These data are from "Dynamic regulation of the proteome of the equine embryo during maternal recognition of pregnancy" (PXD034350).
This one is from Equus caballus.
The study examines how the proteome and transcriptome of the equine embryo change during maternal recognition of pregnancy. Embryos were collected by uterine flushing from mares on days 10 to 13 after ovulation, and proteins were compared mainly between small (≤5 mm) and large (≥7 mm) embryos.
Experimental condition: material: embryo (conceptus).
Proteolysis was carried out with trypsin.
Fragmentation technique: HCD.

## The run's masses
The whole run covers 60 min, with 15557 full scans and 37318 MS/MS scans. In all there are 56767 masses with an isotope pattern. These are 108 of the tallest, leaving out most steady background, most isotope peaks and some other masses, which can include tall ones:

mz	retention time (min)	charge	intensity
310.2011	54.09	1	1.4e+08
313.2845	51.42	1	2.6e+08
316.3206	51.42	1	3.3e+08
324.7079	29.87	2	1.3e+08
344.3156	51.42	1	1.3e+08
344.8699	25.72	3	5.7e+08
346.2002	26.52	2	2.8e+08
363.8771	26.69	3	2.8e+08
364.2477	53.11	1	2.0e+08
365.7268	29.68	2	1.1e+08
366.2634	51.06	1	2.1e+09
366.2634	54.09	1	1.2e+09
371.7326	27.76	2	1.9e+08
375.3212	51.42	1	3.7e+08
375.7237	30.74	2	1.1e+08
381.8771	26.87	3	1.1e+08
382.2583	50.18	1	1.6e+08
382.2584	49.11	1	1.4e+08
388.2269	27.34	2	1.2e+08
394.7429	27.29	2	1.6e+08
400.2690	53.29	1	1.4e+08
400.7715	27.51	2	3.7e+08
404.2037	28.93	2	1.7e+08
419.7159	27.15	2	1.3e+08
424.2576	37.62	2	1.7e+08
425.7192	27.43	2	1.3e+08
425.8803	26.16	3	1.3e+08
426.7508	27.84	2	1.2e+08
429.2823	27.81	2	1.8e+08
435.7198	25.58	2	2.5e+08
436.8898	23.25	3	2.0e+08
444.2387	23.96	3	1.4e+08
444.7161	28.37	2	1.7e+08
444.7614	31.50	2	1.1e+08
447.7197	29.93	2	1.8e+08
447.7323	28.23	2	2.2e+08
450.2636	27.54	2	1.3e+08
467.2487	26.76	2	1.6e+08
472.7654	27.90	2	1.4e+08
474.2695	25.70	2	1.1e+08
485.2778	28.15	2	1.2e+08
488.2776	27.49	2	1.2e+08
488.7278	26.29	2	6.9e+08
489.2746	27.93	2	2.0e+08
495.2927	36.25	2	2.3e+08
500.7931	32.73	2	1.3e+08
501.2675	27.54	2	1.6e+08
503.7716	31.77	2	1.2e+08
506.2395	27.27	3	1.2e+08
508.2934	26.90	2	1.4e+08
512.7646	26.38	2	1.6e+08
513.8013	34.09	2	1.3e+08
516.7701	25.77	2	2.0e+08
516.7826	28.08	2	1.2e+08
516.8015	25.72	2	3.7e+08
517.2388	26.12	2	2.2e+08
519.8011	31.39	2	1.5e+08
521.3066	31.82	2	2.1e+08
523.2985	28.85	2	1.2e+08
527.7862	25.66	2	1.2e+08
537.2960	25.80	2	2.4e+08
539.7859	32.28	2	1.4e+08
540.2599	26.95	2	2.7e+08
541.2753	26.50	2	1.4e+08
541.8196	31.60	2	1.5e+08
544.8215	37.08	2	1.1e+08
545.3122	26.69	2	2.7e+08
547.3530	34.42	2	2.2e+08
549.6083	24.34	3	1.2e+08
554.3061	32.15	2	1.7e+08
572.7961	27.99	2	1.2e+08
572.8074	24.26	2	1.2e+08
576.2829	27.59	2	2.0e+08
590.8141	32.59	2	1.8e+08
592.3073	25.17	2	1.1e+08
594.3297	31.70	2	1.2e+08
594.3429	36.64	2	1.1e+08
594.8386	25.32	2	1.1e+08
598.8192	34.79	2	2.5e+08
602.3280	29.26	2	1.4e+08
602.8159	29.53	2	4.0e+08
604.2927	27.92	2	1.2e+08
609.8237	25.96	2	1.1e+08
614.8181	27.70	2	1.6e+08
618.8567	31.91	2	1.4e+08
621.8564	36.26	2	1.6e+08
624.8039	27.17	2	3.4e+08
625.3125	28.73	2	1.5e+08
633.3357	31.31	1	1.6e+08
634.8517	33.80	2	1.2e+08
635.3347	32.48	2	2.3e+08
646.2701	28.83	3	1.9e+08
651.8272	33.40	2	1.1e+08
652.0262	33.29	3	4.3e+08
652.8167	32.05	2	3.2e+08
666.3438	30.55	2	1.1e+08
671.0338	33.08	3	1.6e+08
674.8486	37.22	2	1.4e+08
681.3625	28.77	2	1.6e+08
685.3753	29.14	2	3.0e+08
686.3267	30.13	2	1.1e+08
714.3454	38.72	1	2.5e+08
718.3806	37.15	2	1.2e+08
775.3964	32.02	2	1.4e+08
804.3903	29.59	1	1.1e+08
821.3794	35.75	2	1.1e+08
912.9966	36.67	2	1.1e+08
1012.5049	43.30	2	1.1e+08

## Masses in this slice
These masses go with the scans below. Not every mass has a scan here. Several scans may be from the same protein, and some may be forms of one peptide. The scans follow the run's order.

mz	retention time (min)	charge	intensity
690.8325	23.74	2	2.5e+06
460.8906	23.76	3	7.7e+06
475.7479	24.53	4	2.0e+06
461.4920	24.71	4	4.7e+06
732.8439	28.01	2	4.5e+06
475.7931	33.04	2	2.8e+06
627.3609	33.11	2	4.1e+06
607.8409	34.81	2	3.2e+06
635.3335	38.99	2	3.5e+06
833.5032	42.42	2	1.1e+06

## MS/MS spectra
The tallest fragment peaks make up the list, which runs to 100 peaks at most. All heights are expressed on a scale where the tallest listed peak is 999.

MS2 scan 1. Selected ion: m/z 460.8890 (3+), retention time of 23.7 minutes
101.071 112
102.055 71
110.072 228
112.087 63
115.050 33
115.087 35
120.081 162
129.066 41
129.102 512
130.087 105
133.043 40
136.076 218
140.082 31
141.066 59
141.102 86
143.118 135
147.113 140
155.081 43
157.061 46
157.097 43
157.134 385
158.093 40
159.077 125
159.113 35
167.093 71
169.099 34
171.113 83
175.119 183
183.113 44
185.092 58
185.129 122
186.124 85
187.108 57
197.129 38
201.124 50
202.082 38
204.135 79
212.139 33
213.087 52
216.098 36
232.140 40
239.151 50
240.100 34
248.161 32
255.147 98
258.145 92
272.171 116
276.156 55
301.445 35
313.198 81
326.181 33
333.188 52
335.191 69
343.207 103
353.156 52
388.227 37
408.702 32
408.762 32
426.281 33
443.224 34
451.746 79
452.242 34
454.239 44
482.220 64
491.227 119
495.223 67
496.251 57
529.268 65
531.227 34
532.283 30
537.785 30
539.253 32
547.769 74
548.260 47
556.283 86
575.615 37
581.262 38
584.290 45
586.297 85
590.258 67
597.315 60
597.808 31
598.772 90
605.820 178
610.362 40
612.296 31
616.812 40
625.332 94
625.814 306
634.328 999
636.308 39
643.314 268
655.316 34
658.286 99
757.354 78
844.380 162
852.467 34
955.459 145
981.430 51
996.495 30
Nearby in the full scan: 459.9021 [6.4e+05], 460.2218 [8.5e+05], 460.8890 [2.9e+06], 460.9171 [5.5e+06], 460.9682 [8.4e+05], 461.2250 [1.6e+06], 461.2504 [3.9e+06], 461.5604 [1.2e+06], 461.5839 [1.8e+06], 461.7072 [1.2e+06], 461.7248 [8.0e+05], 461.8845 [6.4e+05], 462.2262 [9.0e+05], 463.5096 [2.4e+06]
Ranked matches:
1) ALTNHSVYC(cam)STK	confident
Source protein: L-xylulose reductase (DCXR, F6ZAZ2)
What each peak is:
m/z 110.07: imm. H
m/z 129.10: y1-H2O
m/z 130.09: y1-NH3
m/z 133.04: imm. C(cam)
m/z 136.08: imm. Y
m/z 147.11: y1
m/z 157.13: a2
m/z 185.13: b2
m/z 248.16: y2
m/z 335.19: y3
m/z 353.16: TNH internal
m/z 482.22: y8-H2O++
m/z 491.23: y8++
m/z 495.22: y4
m/z 590.26: y10-NH3++
m/z 598.77: y10++
m/z 655.32: y11++
m/z 658.29: y5
m/z 757.35: y6
m/z 844.38: y7

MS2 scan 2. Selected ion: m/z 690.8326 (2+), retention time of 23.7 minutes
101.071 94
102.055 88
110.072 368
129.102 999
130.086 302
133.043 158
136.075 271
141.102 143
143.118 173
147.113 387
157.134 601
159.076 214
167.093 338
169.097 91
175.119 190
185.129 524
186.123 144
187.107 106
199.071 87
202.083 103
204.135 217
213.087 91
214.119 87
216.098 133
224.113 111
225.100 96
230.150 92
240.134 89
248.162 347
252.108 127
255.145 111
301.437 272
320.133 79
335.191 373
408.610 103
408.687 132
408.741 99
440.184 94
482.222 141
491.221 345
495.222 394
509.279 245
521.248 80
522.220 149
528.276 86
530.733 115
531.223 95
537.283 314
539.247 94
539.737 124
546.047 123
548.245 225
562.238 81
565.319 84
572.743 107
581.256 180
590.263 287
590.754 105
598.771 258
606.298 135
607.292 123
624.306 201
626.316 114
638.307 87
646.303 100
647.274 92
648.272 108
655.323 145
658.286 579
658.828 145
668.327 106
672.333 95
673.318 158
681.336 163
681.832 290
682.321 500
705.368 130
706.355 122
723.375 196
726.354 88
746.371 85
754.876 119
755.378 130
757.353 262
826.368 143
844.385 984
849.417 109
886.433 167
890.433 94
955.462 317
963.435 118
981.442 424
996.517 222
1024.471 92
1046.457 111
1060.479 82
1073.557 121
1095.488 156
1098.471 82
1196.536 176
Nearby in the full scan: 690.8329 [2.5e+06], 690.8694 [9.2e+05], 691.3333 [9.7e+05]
The same neutral mass as scan 1, in a different charge state and at about the same time. The peaks in common include that scan's y3, y4, y5, y6, y7, y8++, y10++ and y11++.
Ranked matches:
1) ALTNHSVYC(cam)STK	confident
Source protein: L-xylulose reductase (DCXR, F6ZAZ2)
What each peak is:
m/z 110.07: imm. H
m/z 129.10: y1-H2O
m/z 130.09: y1-NH3
m/z 133.04: imm. C(cam)
m/z 136.08: imm. Y
m/z 147.11: y1
m/z 157.13: a2
m/z 169.10: SV-H2O internal
m/z 185.13: b2
m/z 187.11: SV internal
m/z 216.10: TN internal
m/z 224.11: NH-CO internal
m/z 225.10: HS internal
m/z 230.15: y2-H2O
m/z 248.16: y2
m/z 252.11: NH internal
m/z 335.19: y3
m/z 440.18: TNHS internal
m/z 482.22: y8-H2O++
m/z 491.22: y8++
m/z 495.22: y4
m/z 509.28: a5
m/z 537.28: b5
m/z 539.25: y9-H2O++
m/z 539.74: y9-NH3++
m/z 548.25: y9++
m/z 590.26: y10-NH3++
m/z 598.77: y10++
m/z 606.30: b6-H2O
m/z 607.29: b6-NH3
m/z 624.31: b6
m/z 646.30: y11-H2O++
m/z 655.32: y11++
m/z 658.29: y5
m/z 681.83: p-H2O++
m/z 682.32: p-NH3++
m/z 705.37: b7-H2O
m/z 706.36: b7-NH3
m/z 723.38: b7
m/z 757.35: y6
m/z 826.37: y7-H2O
m/z 844.39: y7
m/z 886.43: b8
m/z 963.44: y8-H2O
m/z 981.44: y8
m/z 1046.46: b9
m/z 1095.49: y9
m/z 1196.54: y10

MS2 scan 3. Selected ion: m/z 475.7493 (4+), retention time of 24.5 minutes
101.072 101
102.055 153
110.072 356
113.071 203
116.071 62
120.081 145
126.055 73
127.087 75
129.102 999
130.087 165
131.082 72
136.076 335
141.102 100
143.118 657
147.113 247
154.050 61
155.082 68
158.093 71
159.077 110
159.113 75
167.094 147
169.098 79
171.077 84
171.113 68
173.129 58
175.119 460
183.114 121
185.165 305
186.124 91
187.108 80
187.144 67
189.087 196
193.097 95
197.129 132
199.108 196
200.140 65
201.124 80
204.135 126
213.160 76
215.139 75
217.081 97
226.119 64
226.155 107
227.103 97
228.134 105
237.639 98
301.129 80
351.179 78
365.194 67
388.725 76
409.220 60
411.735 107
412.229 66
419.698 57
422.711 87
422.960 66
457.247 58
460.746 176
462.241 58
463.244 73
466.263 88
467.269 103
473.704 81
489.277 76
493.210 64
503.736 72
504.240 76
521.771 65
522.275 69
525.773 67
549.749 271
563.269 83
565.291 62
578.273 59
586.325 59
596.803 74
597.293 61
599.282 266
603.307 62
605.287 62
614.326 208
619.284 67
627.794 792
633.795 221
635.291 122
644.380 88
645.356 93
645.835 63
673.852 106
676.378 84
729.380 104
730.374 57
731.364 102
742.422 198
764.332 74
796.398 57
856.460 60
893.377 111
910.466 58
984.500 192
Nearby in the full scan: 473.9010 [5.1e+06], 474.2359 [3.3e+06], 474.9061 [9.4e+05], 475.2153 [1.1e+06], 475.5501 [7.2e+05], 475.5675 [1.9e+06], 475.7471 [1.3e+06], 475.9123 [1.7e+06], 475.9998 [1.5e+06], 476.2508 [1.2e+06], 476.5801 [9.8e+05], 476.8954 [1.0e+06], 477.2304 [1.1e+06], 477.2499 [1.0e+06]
Ranked matches:
1) VIPEDGPAAH(cam)NPENVKR	likely
Source protein: 2-oxoglutarate dehydrogenase complex component E1 (OGDH, F6WSE2), if the peptide is right
What each peak is:
m/z 102.06: imm. E
m/z 110.07: imm. H
m/z 158.09: y1-NH3
m/z 175.12: y1
m/z 185.17: a2
m/z 213.16: b2
m/z 422.71: y15++++
m/z 422.96: y15++++ 13C
m/z 525.77: y8++
m/z 563.27: y15+++
m/z 596.80: y10++
m/z 645.36: y5
m/z 673.85: y12++
m/z 731.36: y13++
m/z 742.42: y6
m/z 856.46: y7

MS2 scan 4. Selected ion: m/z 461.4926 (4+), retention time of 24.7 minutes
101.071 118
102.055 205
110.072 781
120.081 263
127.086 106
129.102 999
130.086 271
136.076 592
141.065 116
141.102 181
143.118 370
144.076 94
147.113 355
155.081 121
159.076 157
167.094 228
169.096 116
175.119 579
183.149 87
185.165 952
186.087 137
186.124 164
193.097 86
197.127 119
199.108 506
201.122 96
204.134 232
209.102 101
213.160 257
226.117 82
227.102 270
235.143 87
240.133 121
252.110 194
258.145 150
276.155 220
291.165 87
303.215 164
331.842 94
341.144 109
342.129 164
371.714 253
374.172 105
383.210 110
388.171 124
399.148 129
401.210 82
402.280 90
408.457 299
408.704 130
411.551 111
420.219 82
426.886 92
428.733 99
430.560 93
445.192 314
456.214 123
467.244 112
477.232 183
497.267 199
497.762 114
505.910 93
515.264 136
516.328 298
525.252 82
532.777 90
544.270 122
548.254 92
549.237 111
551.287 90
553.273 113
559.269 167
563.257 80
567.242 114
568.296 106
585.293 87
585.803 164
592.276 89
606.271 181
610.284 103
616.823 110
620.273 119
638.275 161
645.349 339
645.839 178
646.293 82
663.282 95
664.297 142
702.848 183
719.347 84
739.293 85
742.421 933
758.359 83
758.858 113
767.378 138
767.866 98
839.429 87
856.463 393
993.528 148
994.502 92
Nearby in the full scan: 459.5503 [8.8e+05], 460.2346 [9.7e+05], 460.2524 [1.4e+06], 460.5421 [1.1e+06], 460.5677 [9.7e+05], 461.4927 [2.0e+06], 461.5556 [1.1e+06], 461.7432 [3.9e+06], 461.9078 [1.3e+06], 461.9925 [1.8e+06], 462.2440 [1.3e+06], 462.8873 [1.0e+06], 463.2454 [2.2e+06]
Ranked matches:
1) VIPEDGPAAHNPENVKR	confident
Source protein: 2-oxoglutarate dehydrogenase complex component E1 (OGDH, F6WSE2)
What each peak is:
m/z 102.06: imm. E
m/z 110.07: imm. H
m/z 175.12: y1
m/z 185.17: a2
m/z 213.16: b2
m/z 226.12: GPA internal
m/z 240.13: PAA internal
m/z 303.22: y2
m/z 331.84: y8+++
m/z 341.14: NPE internal
m/z 342.13: PED internal
m/z 371.71: y6++
m/z 399.15: PEDG internal
m/z 402.28: y3
m/z 411.55: y11+++
m/z 420.22: y7-NH3++
m/z 428.73: y7++
m/z 430.56: y12+++
m/z 497.27: y8++
m/z 516.33: y4
m/z 532.78: y9++
m/z 544.27: y15+++
m/z 567.24: PEDGPA internal
m/z 568.30: y10++
m/z 616.82: y11++
m/z 645.35: y12++
m/z 702.85: y13++
m/z 742.42: y6
m/z 758.36: y14-H2O++
m/z 758.86: y14-NH3++
m/z 767.38: y14++
m/z 839.43: y7-NH3
m/z 856.46: y7
m/z 993.53: y8

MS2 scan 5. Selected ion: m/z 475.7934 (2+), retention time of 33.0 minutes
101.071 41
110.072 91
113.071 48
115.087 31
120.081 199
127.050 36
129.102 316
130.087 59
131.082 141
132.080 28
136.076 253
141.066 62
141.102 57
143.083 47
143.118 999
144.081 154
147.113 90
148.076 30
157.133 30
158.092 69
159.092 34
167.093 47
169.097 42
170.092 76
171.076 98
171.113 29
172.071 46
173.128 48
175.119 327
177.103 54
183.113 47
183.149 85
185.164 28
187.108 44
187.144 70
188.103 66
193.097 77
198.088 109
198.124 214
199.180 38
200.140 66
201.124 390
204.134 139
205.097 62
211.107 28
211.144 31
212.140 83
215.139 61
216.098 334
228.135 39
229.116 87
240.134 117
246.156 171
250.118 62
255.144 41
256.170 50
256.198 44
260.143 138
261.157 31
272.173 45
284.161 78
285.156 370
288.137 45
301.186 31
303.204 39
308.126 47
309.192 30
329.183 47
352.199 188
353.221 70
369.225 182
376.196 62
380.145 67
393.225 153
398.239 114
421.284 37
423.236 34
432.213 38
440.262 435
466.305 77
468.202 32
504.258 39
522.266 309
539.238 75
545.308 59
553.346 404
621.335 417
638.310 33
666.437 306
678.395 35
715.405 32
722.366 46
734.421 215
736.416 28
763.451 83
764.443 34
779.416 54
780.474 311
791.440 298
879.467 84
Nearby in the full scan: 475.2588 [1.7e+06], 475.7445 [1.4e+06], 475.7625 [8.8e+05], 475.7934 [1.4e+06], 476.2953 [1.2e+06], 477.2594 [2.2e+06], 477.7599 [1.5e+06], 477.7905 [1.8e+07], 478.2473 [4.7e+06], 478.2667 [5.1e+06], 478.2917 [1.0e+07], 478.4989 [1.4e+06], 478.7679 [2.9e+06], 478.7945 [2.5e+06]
Ranked matches:
1) (cam)-INLIAPPR	probable
Source protein: Eukaryotic translation initiation factor 2 subunit 1 (EIF2S1, A0A9L0TM85)
What each peak is:
m/z 143.12: a1
m/z 158.09: y1-NH3
m/z 171.11: b1
m/z 175.12: y1
m/z 255.14: y2-NH3
m/z 272.17: y2
m/z 285.16: b2
m/z 352.20: y3-NH3
m/z 369.23: y3
m/z 398.24: b3
m/z 423.24: y4-NH3
m/z 440.26: y4
m/z 553.35: y5
m/z 666.44: y6
m/z 763.45: y7-NH3
m/z 780.47: y7

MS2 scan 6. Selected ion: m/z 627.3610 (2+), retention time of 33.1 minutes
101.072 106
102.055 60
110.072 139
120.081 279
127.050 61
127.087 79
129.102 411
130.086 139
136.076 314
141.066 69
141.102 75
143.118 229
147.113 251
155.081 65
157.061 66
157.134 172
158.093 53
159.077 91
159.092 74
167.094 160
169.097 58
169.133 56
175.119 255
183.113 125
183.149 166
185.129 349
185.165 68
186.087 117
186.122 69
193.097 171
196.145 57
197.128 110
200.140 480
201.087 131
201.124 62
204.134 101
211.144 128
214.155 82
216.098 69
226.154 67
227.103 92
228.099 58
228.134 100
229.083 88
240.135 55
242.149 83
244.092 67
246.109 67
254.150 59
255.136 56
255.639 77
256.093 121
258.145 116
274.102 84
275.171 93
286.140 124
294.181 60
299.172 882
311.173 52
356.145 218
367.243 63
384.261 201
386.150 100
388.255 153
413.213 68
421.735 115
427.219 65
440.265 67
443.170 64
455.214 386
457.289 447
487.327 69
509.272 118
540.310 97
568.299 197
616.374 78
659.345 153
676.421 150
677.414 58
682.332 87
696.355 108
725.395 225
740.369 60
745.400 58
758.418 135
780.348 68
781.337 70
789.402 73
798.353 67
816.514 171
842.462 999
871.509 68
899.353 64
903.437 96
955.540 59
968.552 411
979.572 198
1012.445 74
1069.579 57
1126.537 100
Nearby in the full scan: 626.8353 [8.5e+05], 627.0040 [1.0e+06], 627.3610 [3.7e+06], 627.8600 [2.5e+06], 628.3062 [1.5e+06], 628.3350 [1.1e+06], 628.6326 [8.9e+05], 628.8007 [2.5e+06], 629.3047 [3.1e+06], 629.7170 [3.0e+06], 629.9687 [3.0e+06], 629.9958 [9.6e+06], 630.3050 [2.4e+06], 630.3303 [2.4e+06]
Ranked matches:
1) LANIPEEVIQK	confident
Source protein: DNA mismatch repair protein (MSH6, A0A3Q2ID12)
What each peak is:
m/z 101.07: imm. Q
m/z 102.06: imm. E
m/z 129.10: y1-H2O
m/z 130.09: y1-NH3
m/z 147.11: y1
m/z 157.13: a2
m/z 185.13: b2
m/z 258.15: y2-NH3
m/z 275.17: y2
m/z 299.17: b3
m/z 356.15: PEE internal
m/z 388.26: y3
m/z 421.74: y7++
m/z 455.21: PEEV internal
m/z 487.33: y4
m/z 568.30: PEEVI internal
m/z 696.36: PEEVIQ internal
m/z 842.46: y7
m/z 955.54: y8
m/z 1069.58: y9

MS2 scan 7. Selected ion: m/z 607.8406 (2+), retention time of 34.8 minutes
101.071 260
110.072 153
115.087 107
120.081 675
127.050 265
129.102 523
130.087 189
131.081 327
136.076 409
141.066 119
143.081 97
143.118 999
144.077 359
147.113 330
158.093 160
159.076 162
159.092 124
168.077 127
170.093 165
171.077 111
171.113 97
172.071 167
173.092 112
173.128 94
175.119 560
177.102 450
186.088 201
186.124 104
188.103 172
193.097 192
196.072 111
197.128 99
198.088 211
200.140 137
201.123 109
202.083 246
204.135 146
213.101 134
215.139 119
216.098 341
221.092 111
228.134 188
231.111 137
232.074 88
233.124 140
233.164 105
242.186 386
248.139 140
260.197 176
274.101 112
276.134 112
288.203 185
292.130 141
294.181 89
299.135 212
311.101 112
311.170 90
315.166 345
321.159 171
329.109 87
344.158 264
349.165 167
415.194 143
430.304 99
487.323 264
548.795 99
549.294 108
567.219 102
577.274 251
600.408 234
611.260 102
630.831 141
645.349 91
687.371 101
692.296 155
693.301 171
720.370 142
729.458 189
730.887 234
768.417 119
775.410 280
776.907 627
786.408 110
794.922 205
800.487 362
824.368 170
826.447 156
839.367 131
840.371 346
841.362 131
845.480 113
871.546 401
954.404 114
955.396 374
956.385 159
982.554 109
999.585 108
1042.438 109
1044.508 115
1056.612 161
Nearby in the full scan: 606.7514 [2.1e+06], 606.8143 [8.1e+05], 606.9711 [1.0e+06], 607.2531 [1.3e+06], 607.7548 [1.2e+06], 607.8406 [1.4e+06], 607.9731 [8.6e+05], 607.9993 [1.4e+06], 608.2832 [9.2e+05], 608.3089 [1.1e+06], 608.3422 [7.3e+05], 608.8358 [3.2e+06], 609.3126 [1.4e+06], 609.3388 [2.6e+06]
Ranked matches:
1) (cam)-TGQAAELGGLLK	probable
Source protein: 26S proteasome non-ATPase regulatory subunit 11 (PSMD11, F7C5G3)
What each peak is:
m/z 101.07: imm. Q
m/z 129.10: y1-H2O
m/z 130.09: y1-NH3
m/z 131.08: a1
m/z 147.11: y1
m/z 159.08: b1
m/z 188.10: a2
m/z 198.09: b2-H2O
m/z 216.10: b2
m/z 242.19: y2-H2O
m/z 260.20: y2
m/z 344.16: b3
m/z 415.19: b4
m/z 430.30: y4
m/z 487.32: y5
m/z 600.41: y6
m/z 729.46: y7
m/z 800.49: y8
m/z 982.55: y10-NH3
m/z 999.59: y10
m/z 1056.61: y11

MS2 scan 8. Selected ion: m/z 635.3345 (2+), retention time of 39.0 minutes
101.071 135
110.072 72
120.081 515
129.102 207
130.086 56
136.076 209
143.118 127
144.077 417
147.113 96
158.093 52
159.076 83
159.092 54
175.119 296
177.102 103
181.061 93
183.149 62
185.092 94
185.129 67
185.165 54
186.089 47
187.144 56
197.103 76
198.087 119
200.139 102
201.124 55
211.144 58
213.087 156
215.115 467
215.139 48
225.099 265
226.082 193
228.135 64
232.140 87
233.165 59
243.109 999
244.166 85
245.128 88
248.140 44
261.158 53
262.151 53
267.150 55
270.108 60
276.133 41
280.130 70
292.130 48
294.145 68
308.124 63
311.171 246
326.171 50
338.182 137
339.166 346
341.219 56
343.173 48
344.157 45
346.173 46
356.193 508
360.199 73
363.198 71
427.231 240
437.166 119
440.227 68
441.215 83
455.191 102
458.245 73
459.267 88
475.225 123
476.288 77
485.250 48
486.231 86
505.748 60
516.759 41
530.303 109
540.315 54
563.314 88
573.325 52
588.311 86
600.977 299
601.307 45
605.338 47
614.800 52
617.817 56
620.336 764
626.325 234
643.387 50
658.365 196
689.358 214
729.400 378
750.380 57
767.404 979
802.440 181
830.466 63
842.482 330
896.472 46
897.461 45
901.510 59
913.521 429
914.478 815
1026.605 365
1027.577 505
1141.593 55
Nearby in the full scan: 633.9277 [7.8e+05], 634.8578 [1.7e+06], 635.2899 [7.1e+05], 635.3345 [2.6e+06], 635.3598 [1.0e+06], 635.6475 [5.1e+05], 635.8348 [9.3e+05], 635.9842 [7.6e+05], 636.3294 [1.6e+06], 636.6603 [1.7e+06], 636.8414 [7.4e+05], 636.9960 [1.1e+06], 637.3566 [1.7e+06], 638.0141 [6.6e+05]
Ranked matches:
1) QNLFFGSLTSR	confident
Source protein: Mitochondrial import inner membrane translocase subunit TIM50 (TIMM50, A0A9L0SUN6)
What each peak is:
m/z 101.07: a1
m/z 120.08: imm. F
m/z 158.09: y1-NH3
m/z 175.12: y1
m/z 187.14: LT-CO internal
m/z 200.14: NL-CO internal
m/z 201.12: SL internal
m/z 215.12: a2
m/z 215.14: LT internal
m/z 225.10: b2-H2O
m/z 226.08: b2-NH3
m/z 228.14: NL internal
m/z 233.17: LF-CO internal
m/z 243.11: b2
m/z 261.16: LF internal
m/z 262.15: y2
m/z 292.13: FGS internal
m/z 338.18: b3-H2O
m/z 339.17: b3-NH3
m/z 346.17: y3-NH3
m/z 356.19: b3
m/z 363.20: y3
m/z 476.29: y4
m/z 485.25: b4-H2O
m/z 486.23: b4-NH3
m/z 563.31: y5
m/z 620.34: y6
m/z 626.33: p-H2O++
m/z 750.38: y7-NH3
m/z 767.40: y7
m/z 914.48: y8
m/z 1141.59: y10

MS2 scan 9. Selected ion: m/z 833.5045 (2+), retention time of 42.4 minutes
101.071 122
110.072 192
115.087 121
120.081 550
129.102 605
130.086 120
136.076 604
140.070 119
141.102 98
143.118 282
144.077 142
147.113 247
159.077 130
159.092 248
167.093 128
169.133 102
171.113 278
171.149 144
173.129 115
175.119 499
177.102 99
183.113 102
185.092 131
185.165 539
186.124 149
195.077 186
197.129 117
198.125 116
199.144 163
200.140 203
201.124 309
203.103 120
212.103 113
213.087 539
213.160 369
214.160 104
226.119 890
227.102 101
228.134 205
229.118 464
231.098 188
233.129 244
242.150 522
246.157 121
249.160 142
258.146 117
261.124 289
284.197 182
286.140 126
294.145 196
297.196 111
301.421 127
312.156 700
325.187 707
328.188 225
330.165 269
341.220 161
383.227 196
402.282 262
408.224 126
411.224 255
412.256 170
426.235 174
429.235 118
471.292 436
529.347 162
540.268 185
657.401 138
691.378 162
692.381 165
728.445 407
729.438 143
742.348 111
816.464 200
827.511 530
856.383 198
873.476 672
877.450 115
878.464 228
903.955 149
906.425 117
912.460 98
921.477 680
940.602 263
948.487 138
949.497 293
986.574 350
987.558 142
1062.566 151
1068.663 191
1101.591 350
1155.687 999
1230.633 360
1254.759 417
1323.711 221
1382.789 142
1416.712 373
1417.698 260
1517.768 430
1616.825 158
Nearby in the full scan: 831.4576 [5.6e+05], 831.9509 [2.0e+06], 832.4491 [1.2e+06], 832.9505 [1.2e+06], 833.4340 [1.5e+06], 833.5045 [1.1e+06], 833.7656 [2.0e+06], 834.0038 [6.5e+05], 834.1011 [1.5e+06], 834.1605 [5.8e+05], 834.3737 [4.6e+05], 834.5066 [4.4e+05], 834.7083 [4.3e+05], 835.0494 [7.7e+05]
Ranked matches:
1) AVIQVSQIVAQGLIAR	confident
Source protein: L-xylulose reductase (DCXR, F6ZAZ2)
What each peak is:
m/z 101.07: imm. Q
m/z 143.12: a2
m/z 171.11: b2
m/z 175.12: y1
m/z 246.16: y2
m/z 284.20: b3
m/z 412.26: b4
m/z 529.35: y5
m/z 657.40: y6
m/z 728.45: y7
m/z 827.51: y8
m/z 940.60: y9
m/z 1068.66: y10
m/z 1155.69: y11
m/z 1254.76: y12

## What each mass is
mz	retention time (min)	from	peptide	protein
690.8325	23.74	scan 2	ALTNHSVYC(cam)STK	DCXR
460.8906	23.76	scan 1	ALTNHSVYC(cam)STK	DCXR
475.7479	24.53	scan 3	VIPEDGPAAH(cam)NPENVKR (uncertain)	OGDH, if the peptide is right
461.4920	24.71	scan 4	VIPEDGPAAHNPENVKR	OGDH
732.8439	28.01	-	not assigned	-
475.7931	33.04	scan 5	(cam)-INLIAPPR	EIF2S1
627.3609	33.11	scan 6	LANIPEEVIQK	MSH6
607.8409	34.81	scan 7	(cam)-TGQAAELGGLLK	PSMD11
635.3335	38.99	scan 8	QNLFFGSLTSR	TIMM50
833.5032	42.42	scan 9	AVIQVSQIVAQGLIAR	DCXR

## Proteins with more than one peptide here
- Scans 1, 2 and 9: 2 peptides of L-xylulose reductase (DCXR, F6ZAZ2). These scans cover residues 110-125 and 142-153 of its 225 residues.